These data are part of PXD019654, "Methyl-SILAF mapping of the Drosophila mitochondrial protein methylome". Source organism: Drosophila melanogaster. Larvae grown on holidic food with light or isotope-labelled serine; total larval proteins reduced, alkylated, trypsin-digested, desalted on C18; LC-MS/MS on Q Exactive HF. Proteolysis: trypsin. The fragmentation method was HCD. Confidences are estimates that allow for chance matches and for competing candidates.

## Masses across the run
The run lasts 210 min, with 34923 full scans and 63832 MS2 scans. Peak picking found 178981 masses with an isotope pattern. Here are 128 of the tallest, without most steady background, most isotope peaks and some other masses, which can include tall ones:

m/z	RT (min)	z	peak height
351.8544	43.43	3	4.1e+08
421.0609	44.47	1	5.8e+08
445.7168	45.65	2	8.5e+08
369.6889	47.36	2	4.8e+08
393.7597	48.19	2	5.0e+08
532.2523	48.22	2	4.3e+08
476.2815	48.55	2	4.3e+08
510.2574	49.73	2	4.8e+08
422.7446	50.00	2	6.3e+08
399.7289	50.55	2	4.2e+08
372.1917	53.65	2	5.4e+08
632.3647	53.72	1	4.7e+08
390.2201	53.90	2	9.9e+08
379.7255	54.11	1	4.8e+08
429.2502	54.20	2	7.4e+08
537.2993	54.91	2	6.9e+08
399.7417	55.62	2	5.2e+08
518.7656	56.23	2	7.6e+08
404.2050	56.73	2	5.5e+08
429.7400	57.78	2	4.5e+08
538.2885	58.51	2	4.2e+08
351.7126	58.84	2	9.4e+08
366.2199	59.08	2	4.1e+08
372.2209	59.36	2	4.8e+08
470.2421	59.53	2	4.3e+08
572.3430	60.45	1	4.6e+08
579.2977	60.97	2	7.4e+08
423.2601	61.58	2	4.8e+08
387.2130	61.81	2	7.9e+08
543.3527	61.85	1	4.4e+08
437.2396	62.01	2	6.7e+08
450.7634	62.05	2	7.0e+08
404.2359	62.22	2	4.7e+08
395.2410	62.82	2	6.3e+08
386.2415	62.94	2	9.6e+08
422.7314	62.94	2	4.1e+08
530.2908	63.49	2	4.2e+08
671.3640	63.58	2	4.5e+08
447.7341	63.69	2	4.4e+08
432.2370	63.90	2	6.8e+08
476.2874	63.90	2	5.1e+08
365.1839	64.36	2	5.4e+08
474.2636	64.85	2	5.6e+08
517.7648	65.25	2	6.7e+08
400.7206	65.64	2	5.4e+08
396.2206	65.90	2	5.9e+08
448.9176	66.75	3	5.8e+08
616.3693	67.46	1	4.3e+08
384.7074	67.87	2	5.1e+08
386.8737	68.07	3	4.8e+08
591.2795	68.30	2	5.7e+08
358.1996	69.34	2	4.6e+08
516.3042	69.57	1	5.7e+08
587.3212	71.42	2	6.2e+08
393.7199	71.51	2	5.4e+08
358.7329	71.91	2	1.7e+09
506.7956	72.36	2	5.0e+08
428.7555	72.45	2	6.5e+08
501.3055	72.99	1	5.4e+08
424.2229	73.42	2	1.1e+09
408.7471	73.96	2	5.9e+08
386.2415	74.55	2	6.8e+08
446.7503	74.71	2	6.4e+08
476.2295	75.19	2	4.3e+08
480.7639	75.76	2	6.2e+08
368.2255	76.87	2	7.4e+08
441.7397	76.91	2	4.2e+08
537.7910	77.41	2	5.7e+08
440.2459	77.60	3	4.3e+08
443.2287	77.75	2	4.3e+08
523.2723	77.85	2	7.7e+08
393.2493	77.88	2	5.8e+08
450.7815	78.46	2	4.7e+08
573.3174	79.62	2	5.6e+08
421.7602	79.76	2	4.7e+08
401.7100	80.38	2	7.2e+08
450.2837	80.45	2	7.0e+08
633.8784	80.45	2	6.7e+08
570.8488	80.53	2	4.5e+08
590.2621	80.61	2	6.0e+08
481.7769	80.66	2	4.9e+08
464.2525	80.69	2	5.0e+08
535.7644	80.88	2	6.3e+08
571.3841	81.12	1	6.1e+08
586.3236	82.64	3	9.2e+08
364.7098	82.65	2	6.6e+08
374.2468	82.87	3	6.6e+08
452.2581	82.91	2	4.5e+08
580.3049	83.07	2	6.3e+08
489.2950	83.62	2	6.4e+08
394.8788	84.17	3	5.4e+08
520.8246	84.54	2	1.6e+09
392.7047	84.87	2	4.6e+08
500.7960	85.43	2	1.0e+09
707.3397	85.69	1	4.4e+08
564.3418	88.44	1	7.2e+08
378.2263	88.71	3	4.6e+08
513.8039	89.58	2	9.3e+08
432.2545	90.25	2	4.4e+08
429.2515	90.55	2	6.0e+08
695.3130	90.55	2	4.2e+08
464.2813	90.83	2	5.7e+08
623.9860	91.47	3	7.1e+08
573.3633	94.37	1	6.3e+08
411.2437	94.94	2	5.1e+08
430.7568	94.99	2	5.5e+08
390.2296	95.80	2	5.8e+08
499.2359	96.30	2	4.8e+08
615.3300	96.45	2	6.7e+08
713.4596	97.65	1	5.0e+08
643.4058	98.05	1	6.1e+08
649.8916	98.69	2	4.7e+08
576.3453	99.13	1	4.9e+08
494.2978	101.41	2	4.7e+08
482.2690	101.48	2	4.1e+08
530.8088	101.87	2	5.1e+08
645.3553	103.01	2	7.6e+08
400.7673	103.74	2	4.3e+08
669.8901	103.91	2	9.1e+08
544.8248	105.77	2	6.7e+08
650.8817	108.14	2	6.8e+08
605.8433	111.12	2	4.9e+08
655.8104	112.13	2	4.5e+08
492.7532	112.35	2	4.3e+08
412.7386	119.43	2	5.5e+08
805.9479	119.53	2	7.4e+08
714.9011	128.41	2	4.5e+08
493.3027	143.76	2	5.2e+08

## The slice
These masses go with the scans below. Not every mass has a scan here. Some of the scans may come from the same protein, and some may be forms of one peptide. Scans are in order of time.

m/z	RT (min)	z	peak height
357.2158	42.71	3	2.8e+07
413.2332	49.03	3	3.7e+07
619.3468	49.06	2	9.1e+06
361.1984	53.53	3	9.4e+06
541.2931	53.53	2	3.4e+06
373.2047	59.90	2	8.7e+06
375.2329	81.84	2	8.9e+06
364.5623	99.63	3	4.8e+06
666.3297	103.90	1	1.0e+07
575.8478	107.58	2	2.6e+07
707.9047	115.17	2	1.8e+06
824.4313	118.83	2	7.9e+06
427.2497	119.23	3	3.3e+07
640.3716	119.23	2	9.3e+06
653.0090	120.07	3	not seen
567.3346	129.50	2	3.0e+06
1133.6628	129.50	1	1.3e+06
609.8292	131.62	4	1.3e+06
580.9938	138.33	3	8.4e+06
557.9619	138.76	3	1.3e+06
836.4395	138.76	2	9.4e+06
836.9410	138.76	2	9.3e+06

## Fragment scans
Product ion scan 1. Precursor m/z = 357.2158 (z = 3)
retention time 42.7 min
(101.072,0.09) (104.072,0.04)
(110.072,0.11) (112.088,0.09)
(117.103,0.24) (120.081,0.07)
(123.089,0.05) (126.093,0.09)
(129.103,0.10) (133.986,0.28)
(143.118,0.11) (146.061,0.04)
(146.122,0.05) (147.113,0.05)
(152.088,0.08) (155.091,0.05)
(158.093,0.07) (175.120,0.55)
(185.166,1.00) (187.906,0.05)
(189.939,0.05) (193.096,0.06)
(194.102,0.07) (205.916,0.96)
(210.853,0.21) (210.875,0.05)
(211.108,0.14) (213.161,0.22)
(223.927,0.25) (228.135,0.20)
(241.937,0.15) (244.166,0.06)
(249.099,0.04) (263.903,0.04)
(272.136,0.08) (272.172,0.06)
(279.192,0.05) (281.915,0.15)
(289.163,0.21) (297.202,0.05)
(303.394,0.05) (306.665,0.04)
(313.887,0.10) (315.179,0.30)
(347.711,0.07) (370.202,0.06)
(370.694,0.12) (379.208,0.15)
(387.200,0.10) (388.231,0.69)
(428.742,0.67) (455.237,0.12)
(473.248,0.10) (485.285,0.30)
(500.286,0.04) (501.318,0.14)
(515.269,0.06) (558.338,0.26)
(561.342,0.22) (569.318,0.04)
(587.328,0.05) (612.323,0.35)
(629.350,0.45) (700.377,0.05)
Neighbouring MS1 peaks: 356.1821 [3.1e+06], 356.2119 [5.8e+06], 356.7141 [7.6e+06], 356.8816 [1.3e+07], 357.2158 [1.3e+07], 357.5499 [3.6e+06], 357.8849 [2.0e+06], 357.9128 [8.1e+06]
Matched peaks:
Q immonium 101.072
R-NH3 immonium 112.088
y1-NH3 158.093
y1 175.120
a2 185.166
b2 213.161
y5-NH3++ 306.665
y5++ 315.179
y6-H2O++ 370.202
y6-NH3++ 370.694
y6++ 379.208
y7++ 428.742
int(PSNR) 455.237
y8++ 485.285
y4-NH3 515.269
y5-NH3 612.323
y5 629.350
Candidate sequences:
1) VIVQPSNRR picked at isotope +1 | 99%

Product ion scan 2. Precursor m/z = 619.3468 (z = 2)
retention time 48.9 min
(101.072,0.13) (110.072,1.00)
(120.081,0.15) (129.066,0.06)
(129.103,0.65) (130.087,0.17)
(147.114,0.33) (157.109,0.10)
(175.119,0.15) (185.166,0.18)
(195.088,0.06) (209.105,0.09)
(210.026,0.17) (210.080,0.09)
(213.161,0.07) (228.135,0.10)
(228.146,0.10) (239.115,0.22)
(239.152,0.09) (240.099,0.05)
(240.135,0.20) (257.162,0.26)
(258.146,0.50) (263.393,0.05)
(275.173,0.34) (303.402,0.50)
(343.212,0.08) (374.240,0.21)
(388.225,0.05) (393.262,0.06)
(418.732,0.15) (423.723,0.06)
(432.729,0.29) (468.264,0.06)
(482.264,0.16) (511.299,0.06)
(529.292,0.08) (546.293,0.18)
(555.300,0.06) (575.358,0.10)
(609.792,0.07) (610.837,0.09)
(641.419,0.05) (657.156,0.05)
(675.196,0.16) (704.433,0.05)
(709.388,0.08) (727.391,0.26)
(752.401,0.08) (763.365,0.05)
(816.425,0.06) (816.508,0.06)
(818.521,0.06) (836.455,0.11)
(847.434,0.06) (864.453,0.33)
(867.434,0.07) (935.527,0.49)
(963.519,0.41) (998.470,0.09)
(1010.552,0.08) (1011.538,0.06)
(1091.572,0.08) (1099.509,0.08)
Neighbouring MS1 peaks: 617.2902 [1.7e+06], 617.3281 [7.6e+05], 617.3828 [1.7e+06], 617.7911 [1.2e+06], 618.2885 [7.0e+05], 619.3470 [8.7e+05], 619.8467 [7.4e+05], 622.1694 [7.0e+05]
Matched peaks:
Q immonium 101.072
H immonium 110.072
F immonium 120.081
y1-H2O 129.103
y1-NH3 130.087
y1 147.114
int(VQ) 228.135
b2 228.146
int(TH) 239.115
y2-H2O 257.162
y2-NH3 258.146
y2 275.173
y3 374.240
b8-H2O++ 423.723
b8++ 432.729
b9++ 482.264
y4 511.299
b5 529.292
b10++ 546.293
parent-NH3++ 610.837
b7 727.391
a8 836.455
b8-NH3 847.434
b8 864.453
a9 935.527
b9 963.519
y9 1010.552
b10 1091.572
Candidate sequences:
1) RAPFGPTHVQK | 99%

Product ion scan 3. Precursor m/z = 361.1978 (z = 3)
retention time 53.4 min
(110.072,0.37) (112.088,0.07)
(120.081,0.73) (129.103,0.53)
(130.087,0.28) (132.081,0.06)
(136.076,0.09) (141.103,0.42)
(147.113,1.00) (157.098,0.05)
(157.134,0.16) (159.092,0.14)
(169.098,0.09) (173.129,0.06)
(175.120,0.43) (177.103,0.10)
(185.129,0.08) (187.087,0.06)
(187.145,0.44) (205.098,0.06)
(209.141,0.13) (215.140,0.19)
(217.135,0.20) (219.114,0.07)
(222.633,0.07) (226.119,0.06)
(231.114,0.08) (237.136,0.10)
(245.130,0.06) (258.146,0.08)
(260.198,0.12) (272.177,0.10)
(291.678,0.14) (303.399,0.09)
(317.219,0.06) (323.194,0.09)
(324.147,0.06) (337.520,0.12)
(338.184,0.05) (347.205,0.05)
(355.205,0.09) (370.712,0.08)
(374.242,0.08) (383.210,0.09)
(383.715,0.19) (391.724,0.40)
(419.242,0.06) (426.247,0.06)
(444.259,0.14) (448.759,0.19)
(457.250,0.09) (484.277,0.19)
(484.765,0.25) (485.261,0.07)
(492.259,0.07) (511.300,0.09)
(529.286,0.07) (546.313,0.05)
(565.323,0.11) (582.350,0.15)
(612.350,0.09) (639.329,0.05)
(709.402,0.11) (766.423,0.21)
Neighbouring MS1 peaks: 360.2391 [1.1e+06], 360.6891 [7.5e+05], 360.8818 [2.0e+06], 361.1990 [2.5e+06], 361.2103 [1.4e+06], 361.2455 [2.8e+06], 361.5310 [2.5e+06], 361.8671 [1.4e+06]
Compared with scan 2, this peptide measures about 156.11 Da lighter. Recurring here: scan 2's y1, y3 and y4.
Matched peaks:
H immonium 110.072
F immonium 120.081
y1-H2O 129.103
y1-NH3 130.087
a2 141.103
y1 147.113
b2 169.098
y2-NH3 258.146
y9+++ 337.520
int(THV) 338.184
y6++ 355.205
y3 374.242
y7++ 383.715
y8++ 457.250
y4 511.300
y5 612.350
y6 709.402
y7 766.423
Candidate sequences:
1) APFGPTHVQK | 99%

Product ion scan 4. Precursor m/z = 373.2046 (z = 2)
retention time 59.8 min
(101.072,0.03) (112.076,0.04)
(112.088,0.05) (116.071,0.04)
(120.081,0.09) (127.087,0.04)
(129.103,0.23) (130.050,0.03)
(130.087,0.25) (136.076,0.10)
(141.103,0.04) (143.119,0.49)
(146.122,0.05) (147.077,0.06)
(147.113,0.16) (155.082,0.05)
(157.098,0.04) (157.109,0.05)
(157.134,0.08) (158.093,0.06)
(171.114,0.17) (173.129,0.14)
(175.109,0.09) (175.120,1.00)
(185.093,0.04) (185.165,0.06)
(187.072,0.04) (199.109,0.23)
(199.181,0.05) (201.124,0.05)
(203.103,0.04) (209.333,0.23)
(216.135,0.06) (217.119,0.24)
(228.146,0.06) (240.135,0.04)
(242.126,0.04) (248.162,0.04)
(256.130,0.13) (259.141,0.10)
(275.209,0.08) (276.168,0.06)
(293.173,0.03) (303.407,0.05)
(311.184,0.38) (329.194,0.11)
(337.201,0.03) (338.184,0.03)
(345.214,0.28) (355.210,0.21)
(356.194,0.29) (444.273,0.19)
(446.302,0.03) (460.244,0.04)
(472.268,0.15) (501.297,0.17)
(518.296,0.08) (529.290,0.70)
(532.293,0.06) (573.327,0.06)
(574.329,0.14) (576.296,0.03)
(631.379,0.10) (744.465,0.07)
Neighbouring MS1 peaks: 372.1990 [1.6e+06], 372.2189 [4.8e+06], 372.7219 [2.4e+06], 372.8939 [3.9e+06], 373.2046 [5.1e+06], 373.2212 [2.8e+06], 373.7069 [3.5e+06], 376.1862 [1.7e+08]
Matched peaks:
R-NH3 immonium 112.088
F immonium 120.081
y2-H2O 199.109
y2 217.119
b2 228.146
y3-H2O 256.130
a4 444.273
b4 472.268
a5 501.297
b5 529.290
Candidate sequences:
1) RAPFGPT | 75%
2) other | 25%

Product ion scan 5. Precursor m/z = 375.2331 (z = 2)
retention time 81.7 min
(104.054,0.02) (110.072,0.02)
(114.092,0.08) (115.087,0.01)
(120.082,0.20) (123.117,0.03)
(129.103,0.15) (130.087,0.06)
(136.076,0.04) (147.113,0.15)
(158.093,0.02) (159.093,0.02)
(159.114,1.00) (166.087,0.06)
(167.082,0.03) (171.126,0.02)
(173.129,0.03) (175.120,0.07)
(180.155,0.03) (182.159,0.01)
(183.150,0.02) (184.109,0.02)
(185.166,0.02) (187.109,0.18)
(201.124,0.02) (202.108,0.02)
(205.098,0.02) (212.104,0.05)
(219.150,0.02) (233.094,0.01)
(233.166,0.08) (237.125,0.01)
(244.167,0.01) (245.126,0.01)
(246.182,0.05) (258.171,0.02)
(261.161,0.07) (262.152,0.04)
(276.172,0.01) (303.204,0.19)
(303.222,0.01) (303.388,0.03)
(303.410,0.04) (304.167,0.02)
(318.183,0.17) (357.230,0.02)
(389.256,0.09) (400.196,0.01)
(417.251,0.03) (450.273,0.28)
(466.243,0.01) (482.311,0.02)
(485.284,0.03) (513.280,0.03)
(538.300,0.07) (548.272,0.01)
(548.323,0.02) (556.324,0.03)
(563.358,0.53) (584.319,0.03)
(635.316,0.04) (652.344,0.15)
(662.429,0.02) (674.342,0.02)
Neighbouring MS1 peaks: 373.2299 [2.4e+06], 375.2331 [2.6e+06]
Matched peaks:
F immonium 120.082
y1-H2O 129.103
y1-NH3 130.087
y1 147.113
a2 159.114
b2 187.109
int(FG) 205.098
int(IF-CO) 233.166
y2 246.182
int(IF) 261.161
y3 303.204
int(FGV) 304.167
int(IFG) 318.183
int(VIFG) 417.251
y4 450.273
y5 563.358
y6 662.429
Candidate sequences:
1) SVIFGVK | 99%

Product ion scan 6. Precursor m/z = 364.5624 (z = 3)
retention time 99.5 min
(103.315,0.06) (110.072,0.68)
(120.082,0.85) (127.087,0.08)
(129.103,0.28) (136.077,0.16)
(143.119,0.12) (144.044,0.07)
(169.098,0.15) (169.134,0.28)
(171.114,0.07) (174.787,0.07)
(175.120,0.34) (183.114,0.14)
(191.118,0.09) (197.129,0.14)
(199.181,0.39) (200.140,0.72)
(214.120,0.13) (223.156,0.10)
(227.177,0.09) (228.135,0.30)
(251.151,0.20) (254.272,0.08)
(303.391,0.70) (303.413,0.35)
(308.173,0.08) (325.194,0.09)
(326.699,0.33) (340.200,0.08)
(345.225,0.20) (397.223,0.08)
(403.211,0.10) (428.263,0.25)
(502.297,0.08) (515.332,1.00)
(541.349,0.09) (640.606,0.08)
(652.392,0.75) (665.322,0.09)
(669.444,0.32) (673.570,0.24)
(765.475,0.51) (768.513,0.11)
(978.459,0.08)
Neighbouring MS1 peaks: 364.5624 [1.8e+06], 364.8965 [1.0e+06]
Matched peaks:
H immonium 110.072
y1 175.120
b2 214.120
int(GIG) 228.135
int(LHG) 308.173
y6++ 326.699
y3 345.225
y5 515.332
y6 652.392
y7 765.475
Candidate sequences:
1) VNILHGIGLR | 99%

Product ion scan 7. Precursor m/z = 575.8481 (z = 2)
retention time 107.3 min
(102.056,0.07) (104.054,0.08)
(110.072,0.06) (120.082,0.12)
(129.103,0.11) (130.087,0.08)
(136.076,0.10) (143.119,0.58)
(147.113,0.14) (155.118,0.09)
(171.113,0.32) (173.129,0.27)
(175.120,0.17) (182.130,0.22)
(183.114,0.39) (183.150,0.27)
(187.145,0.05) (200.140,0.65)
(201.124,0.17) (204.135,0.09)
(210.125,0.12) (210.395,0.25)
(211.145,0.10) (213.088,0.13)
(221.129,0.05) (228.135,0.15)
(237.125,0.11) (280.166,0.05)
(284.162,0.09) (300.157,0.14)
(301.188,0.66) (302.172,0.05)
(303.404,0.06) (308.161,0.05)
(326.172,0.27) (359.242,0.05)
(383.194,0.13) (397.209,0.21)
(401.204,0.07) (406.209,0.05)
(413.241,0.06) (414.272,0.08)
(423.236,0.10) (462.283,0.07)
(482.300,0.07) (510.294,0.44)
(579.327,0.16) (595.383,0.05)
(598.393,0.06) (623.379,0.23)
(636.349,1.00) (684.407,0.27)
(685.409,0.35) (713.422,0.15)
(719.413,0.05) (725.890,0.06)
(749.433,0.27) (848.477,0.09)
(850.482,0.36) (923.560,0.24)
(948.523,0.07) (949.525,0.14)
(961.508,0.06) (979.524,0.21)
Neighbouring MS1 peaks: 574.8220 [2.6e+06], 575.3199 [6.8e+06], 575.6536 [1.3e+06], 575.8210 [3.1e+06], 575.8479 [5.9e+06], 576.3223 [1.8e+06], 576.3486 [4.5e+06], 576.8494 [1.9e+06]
Matched peaks:
y1-H2O 129.103
y1-NH3 130.087
y1 147.113
a2 200.140
y2 204.135
b2-H2O 210.125
b2 228.135
y3-NH3 284.162
int(IDA) 300.157
y3 301.188
b3-NH3 308.161
int(PID) 326.172
int(PIDA) 397.209
int(IDAL) 413.241
y4 414.272
y9++ 462.283
int(PIDAL) 510.294
y6 598.393
int(PIDALI) 623.379
y7 713.422
b7-H2O 719.413
y9 923.560
Candidate sequences:
1) QVPIDALIPGK | 99%

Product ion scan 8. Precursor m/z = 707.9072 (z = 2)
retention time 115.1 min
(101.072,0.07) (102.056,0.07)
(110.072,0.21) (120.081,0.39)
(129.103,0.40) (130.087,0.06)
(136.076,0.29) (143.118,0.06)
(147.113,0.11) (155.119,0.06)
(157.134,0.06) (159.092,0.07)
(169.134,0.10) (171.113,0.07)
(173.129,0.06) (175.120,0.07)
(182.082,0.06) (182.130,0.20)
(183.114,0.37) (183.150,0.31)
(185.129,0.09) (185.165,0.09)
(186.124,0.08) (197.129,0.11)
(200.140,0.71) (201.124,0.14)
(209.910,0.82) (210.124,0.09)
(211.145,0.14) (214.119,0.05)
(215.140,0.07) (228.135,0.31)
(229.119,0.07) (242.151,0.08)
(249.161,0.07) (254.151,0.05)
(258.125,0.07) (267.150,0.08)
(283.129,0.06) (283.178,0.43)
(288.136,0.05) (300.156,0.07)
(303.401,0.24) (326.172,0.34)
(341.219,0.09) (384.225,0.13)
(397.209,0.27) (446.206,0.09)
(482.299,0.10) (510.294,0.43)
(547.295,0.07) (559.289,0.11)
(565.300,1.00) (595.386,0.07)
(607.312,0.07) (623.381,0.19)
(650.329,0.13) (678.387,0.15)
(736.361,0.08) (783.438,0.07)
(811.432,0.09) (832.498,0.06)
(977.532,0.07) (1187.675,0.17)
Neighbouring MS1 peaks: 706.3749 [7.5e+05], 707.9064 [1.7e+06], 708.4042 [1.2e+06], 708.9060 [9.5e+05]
Compared with scan 7, the neutral mass is about 264.12 Da heavier. Recurring here: that scan's b2. Moved by the same mass: that scan's y3 to 565.300 (y5 here), y4 to 678.387 (y6 here), y7 to 977.532 (y9 here), y9 to 1187.675 (y11 here).
Matched peaks:
a1 101.072
Y immonium 136.076
y1 182.082
a2 200.140
b2-H2O 210.124
b2 228.135
y2 283.129
int(PGK) 283.178
int(IDA) 300.156
int(PID) 326.172
int(PGKT) 384.225
int(PIDA) 397.209
int(PIDAL) 510.294
y5-H2O 547.295
y5 565.300
b6-NH3 607.312
int(PIDALI) 623.381
y6 678.387
b8-H2O 832.498
y9 977.532
y11 1187.675
Candidate sequences:
1) QVPIDALIPGKTY | 99%

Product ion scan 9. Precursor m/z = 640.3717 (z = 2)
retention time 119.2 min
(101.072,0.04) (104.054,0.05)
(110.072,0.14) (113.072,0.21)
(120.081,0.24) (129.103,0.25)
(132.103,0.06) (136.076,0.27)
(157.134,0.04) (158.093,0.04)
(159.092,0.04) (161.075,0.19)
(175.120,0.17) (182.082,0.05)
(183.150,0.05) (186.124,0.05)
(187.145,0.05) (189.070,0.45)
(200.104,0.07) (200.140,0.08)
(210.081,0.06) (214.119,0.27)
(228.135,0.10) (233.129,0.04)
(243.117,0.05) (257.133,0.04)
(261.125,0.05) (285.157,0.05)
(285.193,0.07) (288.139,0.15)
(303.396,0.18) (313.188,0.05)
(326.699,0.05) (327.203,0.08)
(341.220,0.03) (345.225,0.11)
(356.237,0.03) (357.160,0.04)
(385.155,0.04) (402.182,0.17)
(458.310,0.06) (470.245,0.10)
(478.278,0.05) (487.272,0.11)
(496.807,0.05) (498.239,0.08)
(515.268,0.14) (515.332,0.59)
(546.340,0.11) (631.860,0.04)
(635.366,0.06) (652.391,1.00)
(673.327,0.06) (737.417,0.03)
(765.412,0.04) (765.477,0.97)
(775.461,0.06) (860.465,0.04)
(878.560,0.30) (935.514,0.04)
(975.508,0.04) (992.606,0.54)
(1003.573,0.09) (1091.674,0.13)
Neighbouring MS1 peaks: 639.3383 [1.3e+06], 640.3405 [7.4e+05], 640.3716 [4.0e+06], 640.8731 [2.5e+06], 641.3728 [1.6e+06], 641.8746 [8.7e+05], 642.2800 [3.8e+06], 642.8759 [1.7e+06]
Relative to scan 6, this peptide measures about 188.06 Da heavier. Recurring here: that scan's y1, y3, y5, y6, y6++ and y7. Moved by the same mass: scan 6's b2 to 402.182 (b4 here).
Matched peaks:
M immonium 104.054
H immonium 110.072
y1-NH3 158.093
a2 161.075
y1 175.120
int(VN-CO) 186.124
b2 189.070
int(NI-CO) 200.140
int(VN) 214.119
int(NI) 228.135
b3 288.139
y6++ 326.699
int(VNI) 327.203
int(NIL) 341.220
y3 345.225
b4-NH3 385.155
b4 402.182
y4 458.310
int(NILH) 478.278
a5 487.272
y9++ 496.807
b5-NH3 498.239
b5 515.268
y5 515.332
y10++ 546.340
parent-NH3++ 631.860
y6-NH3 635.366
y6 652.391
a7 737.417
b7 765.412
y7 765.477
y8 878.560
b9 935.514
b10-NH3 975.508
y9 992.606
y10 1091.674
Candidate sequences:
1) GMVNILHGIGLR | 99%

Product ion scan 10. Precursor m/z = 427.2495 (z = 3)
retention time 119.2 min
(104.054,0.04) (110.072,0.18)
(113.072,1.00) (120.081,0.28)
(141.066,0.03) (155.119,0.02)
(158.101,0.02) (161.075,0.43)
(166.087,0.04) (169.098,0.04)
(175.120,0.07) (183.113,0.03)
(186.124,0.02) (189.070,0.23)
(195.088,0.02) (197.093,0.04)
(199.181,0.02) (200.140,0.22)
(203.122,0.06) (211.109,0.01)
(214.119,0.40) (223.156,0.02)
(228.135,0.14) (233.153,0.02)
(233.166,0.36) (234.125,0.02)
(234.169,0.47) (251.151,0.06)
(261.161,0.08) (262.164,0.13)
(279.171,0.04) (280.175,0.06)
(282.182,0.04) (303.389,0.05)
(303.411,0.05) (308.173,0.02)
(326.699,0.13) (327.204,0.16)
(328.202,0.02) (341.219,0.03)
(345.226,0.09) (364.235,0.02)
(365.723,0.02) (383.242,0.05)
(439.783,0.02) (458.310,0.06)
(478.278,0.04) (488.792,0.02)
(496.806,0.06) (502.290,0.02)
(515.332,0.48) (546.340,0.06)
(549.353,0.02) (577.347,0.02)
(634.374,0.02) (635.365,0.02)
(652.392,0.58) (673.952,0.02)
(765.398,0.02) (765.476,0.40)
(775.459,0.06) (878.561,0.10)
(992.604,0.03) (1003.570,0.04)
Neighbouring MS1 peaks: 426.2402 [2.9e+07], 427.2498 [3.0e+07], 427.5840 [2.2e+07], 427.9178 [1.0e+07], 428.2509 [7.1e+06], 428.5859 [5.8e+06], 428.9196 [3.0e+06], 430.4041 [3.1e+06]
The same neutral mass as scan 9, at another charge and at about the same time. The peaks in common include that scan's y5, y6, y6++, y7, y8, y9, y9++ and y10++.
Matched peaks:
M immonium 104.054
H immonium 110.072
a2 161.075
y1 175.120
int(VN-CO) 186.124
b2 189.070
int(HG) 195.088
int(NI-CO) 200.140
int(VN) 214.119
int(LH-CO) 223.156
int(NI) 228.135
int(LH) 251.151
int(LHG) 308.173
y6++ 326.699
int(VNI) 327.204
y3-NH3 328.202
int(NIL) 341.219
y3 345.226
int(ILH) 364.235
y7++ 383.242
y8++ 439.783
y4 458.310
int(NILH) 478.278
y9++ 496.806
y5 515.332
y10++ 546.340
y6-NH3 635.365
y6 652.392
y7 765.476
y8 878.561
y9 992.604
Candidate sequences:
1) GMVNILHGIGLR | 99%

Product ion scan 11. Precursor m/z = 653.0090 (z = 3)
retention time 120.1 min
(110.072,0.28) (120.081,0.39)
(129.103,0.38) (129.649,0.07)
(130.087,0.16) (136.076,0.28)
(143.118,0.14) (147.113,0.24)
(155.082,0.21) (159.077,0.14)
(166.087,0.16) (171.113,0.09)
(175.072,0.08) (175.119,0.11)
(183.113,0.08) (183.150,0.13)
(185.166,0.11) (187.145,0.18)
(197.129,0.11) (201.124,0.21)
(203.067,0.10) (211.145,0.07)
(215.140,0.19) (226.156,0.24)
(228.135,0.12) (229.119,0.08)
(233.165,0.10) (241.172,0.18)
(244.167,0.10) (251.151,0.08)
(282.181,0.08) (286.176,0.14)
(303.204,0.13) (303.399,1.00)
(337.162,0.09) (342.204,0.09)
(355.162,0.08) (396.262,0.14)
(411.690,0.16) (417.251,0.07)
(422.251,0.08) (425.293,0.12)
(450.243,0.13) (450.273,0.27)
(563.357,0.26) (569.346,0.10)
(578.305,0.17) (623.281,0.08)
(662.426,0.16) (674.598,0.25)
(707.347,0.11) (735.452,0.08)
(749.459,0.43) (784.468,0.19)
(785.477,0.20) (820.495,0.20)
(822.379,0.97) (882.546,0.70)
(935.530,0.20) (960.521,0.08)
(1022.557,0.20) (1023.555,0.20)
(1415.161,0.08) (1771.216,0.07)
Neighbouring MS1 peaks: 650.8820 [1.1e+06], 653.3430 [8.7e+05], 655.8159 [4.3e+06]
Against scan 5, this peptide measures about 1207.55 Da heavier. Recurring here: scan 5's y1, y3, y4, y5 and y6.
Matched peaks:
H immonium 110.072
F immonium 120.081
y1-H2O 129.103
y1-NH3 130.087
y1 147.113
y5++ 282.181
y3-NH3 286.176
y3 303.204
b4 337.162
b8++ 411.690
int(VIFG) 417.251
a5 422.251
b5 450.243
y4 450.273
y5 563.357
b6 578.305
y6 662.426
b7 707.347
y7 749.459
y8 820.495
b8 822.379
y9 935.530
y10 1022.557
y10 iso1 1023.555
Candidate sequences:
1) AGAHIQEDISDASVIFGVK | 99%

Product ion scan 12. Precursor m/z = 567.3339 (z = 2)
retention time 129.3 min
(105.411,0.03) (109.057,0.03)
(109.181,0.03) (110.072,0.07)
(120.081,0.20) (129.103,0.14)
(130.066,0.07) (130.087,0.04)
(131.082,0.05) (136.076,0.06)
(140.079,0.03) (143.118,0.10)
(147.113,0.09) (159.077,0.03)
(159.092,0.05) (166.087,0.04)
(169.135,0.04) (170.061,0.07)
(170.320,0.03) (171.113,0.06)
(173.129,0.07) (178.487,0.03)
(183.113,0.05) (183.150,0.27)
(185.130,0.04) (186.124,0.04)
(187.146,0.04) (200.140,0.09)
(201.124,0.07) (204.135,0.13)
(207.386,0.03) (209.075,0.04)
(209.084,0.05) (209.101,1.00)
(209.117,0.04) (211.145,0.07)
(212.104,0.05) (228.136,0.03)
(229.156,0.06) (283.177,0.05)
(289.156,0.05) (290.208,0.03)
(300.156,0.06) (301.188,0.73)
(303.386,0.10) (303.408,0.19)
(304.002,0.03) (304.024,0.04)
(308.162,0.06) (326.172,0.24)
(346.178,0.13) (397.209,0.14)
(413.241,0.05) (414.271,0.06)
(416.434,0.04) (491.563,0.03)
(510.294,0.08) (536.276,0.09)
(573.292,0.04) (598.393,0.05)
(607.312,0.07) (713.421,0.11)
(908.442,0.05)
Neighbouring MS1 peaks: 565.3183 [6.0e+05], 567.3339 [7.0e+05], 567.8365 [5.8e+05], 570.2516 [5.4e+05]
Against scan 7, the neutral mass is about 17.03 Da lighter. Shared peaks include scan 7's y1, y2, y3, y4, y6 and y7.
Matched peaks:
y1-H2O 129.103
y1-NH3 130.087
y1 147.113
a2 183.113
y2-H2O 186.124
y2 204.135
y3-H2O 283.177
int(IDA) 300.156
y3 301.188
b3 308.162
int(PID) 326.172
int(PIDA) 397.209
int(IDAL) 413.241
y4 414.271
int(PIDAL) 510.294
b5 536.276
y6 598.393
b6 607.312
y7 713.421
Candidate sequences:
1) [Gln->pyro-Glu]-QVPIDALIPGK | 99%

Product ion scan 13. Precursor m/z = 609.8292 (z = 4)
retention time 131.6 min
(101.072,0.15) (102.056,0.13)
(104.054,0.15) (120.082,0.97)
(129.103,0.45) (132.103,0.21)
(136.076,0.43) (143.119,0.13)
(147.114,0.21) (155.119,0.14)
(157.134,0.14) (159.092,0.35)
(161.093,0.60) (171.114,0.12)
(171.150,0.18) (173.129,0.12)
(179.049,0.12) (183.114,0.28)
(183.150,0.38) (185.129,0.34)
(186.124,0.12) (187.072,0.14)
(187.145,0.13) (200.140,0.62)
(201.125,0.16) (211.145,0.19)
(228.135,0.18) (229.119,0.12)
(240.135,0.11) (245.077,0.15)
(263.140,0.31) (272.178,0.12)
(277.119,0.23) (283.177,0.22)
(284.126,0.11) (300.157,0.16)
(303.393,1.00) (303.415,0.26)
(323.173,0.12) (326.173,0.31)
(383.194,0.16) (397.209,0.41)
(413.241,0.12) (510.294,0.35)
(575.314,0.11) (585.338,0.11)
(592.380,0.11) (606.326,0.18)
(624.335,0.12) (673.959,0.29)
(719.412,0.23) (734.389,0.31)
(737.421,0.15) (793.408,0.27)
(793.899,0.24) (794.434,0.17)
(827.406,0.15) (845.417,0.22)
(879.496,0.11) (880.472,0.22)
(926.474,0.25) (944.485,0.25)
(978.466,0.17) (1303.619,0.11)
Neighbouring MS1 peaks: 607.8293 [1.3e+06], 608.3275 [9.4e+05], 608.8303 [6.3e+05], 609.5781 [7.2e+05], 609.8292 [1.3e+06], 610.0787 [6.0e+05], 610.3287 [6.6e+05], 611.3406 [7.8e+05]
Matched peaks:
a1 101.072
F immonium 120.082
y1-H2O 129.103
Y immonium 136.076
y1 147.114
a2 200.140
b2 228.135
int(PGK) 283.177
int(IDA) 300.157
int(PID) 326.173
int(PIDA) 397.209
int(IDAL) 413.241
int(PIDAL) 510.294
y5 585.338
b6-H2O 606.326
b6 624.335
b7-H2O 719.412
b7 737.421
y10 1303.619
Candidate sequences:
1) QVPIDALIPGKTYC[Carbamidomethyl]FFSHTIK picked at isotope +1 | 90%

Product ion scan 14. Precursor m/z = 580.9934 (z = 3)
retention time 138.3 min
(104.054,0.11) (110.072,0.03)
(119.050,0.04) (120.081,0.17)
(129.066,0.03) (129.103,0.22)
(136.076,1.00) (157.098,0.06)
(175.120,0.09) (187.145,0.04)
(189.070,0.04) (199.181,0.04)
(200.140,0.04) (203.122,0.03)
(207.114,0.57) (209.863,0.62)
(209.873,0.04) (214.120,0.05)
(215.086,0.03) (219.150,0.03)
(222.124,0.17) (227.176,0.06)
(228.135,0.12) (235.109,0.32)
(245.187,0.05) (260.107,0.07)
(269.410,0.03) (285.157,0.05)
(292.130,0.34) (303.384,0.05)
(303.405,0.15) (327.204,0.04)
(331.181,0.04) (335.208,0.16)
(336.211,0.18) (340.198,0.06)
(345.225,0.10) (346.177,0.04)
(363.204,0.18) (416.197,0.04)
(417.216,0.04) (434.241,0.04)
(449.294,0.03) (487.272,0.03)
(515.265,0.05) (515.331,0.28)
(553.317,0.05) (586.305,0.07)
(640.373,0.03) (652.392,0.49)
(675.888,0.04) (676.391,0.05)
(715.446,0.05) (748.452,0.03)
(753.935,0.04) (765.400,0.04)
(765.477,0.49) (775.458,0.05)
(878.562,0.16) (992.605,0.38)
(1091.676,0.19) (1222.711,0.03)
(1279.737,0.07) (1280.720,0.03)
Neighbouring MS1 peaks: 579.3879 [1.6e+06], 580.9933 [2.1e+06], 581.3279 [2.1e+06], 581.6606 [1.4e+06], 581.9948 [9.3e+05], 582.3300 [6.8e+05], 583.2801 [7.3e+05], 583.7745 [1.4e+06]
Relative to scan 9, the neutral mass is about 461.23 Da heavier. Shared peaks include scan 9's y1, y3, y5, y6, y7, y8, y9 and y10.
Matched peaks:
M immonium 104.054
H immonium 110.072
int(AG) 129.066
int(GV-CO) 129.103
Y immonium 136.076
int(GV) 157.098
y1 175.120
int(GM) 189.070
int(IL-CO) 199.181
int(NI-CO) 200.140
a2 207.114
int(VN) 214.120
int(IL) 227.176
int(NI) 228.135
b2 235.109
int(AGM) 260.107
int(GVAG) 285.157
b3 292.130
int(VNI) 327.204
y3 345.225
y5 515.331
y12++ 640.373
y6 652.392
y13++ 675.888
y13++ iso1 676.391
y7-NH3 748.452
y15++ 753.935
y7 765.477
y8 878.562
y9 992.605
y10 1091.676
y11 1222.711
y12 1279.737
Candidate sequences:
1) YAGVAGMVNILHGIGLR | 99%

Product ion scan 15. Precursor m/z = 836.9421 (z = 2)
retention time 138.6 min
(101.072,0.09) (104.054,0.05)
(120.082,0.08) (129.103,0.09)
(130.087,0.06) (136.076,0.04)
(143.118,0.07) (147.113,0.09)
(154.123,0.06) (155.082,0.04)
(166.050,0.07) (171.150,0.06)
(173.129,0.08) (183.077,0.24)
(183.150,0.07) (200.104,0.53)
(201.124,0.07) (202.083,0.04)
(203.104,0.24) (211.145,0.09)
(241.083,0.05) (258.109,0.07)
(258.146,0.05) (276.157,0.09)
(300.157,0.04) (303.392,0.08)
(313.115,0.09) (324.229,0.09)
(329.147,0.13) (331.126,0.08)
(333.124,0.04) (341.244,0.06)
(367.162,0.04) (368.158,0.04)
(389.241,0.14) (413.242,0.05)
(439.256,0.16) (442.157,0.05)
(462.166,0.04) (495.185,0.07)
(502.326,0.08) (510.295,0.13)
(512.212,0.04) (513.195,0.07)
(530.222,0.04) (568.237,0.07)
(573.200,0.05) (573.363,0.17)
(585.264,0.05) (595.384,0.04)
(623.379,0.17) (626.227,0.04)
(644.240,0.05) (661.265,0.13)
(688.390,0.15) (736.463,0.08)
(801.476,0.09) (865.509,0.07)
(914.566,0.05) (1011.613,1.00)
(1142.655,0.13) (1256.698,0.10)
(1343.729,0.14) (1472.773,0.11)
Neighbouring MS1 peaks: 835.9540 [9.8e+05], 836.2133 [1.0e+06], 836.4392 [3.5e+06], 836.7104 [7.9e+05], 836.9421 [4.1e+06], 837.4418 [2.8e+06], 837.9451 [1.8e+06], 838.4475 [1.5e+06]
Matched peaks:
Q immonium 101.072
M immonium 104.054
y1-H2O 129.103
y1-NH3 130.087
y1 147.113
b2-NH3 183.077
int(PL-CO) 183.150
b2 200.104
int(SN) 202.083
int(PL) 211.145
int(QE) 258.109
y2-H2O 258.146
y2 276.157
int(LDA) 300.157
int(ESN-H2O) 313.115
int(PLL) 324.229
b3 329.147
int(ESN) 331.126
int(SNM) 333.124
y3 389.241
int(LLDA) 413.242
int(PLLD) 439.256
int(ESNM) 462.166
y4 502.326
int(PLLDA) 510.295
b5-H2O 512.212
b5-NH3 513.195
b5 530.222
y5 573.363
int(PLLDAI) 623.379
b6-NH3 644.240
b6 661.265
y6 688.390
y7 801.476
y8 914.566
y9 1011.613
y10 1142.655
y11 1256.698
y12 1343.729
y13 1472.773
Candidate sequences:
1) AQESNMPLLDAILEK picked at isotope +1 | 99%

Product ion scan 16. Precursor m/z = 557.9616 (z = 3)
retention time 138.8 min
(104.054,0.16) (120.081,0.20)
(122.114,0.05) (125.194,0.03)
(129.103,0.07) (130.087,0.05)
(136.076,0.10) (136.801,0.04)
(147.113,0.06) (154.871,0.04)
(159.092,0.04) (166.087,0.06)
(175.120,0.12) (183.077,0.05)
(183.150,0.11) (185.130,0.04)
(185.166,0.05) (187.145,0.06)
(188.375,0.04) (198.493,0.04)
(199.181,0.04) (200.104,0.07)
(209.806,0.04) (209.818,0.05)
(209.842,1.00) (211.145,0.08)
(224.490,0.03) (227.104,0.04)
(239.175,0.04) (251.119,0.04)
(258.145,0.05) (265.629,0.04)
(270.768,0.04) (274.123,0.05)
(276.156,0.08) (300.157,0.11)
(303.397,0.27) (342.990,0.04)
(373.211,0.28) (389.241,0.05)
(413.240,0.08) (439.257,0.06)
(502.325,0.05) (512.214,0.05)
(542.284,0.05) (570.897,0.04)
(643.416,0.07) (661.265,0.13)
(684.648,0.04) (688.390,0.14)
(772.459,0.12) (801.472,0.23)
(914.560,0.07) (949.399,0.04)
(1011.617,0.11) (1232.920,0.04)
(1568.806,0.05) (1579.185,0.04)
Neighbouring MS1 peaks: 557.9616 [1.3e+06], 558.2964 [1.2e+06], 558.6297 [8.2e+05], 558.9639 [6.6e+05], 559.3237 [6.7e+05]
Matched peaks:
M immonium 104.054
y1-H2O 129.103
y1-NH3 130.087
y1 147.113
b2-NH3 183.077
b2 200.104
y2-H2O 258.145
y2 276.156
int(LDA) 300.157
y3 389.241
int(LLDA) 413.240
int(PLLD) 439.257
y4 502.325
b5-H2O 512.214
b6 661.265
y6 688.390
y7 801.472
y8 914.560
y9 1011.617
Candidate sequences:
1) AQESNMPLLDAILEK | 99%

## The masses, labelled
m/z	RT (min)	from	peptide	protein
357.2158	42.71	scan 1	VIVQPSNRR picked at isotope +1	Alpha-aminoadipic semialdehyde synthase, mitochondrial (Q6NP53)
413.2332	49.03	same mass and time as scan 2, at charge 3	RAPFGPTHVQK	Alpha-aminoadipic semialdehyde synthase, mitochondrial (Q6NP53)
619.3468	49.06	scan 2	RAPFGPTHVQK	Alpha-aminoadipic semialdehyde synthase, mitochondrial (Q6NP53)
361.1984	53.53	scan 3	APFGPTHVQK	Alpha-aminoadipic semialdehyde synthase, mitochondrial (Q6NP53)
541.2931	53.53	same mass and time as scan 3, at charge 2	APFGPTHVQK	Alpha-aminoadipic semialdehyde synthase, mitochondrial (Q6NP53)
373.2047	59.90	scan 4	RAPFGPT (uncertain)	Alpha-aminoadipic semialdehyde synthase, mitochondrial (Q6NP53), if the peptide is right
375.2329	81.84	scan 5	SVIFGVK	Alpha-aminoadipic semialdehyde synthase, mitochondrial (Q6NP53)
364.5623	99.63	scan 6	VNILHGIGLR	Alpha-aminoadipic semialdehyde synthase, mitochondrial (Q6NP53)
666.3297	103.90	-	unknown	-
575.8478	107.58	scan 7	QVPIDALIPGK	Alpha-aminoadipic semialdehyde synthase, mitochondrial (Q6NP53)
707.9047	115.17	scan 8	QVPIDALIPGKTY	Alpha-aminoadipic semialdehyde synthase, mitochondrial (Q6NP53)
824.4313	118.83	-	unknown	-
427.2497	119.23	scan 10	GMVNILHGIGLR	Alpha-aminoadipic semialdehyde synthase, mitochondrial (Q6NP53)
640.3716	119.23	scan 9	GMVNILHGIGLR	Alpha-aminoadipic semialdehyde synthase, mitochondrial (Q6NP53)
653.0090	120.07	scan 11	AGAHIQEDISDASVIFGVK	Alpha-aminoadipic semialdehyde synthase, mitochondrial (Q6NP53)
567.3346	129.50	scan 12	[Gln->pyro-Glu]-QVPIDALIPGK	Alpha-aminoadipic semialdehyde synthase, mitochondrial (Q6NP53)
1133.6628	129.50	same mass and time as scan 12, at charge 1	[Gln->pyro-Glu]-QVPIDALIPGK	Alpha-aminoadipic semialdehyde synthase, mitochondrial (Q6NP53)
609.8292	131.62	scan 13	QVPIDALIPGKTYC[Carbamidomethyl]FFSHTIK picked at isotope +1	Alpha-aminoadipic semialdehyde synthase, mitochondrial (Q6NP53)
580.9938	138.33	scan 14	YAGVAGMVNILHGIGLR	Alpha-aminoadipic semialdehyde synthase, mitochondrial (Q6NP53)
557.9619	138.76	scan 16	AQESNMPLLDAILEK	Alpha-aminoadipic semialdehyde synthase, mitochondrial (Q6NP53)
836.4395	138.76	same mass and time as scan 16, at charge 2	AQESNMPLLDAILEK	Alpha-aminoadipic semialdehyde synthase, mitochondrial (Q6NP53)
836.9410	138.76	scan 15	AQESNMPLLDAILEK picked at isotope +1	Alpha-aminoadipic semialdehyde synthase, mitochondrial (Q6NP53)

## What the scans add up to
- Scans 1, 2, 3, 5, 6, 7, 8, 9, 10, 11, 12, 13, 14, 15 and 16: 12 peptides of Alpha-aminoadipic semialdehyde synthase, mitochondrial (BEST:CK02318, Q6NP53). These scans cover residues 73-83, 91-99, 109-163 and 187-203 of its 964 residues. Scan 4 may belong here too.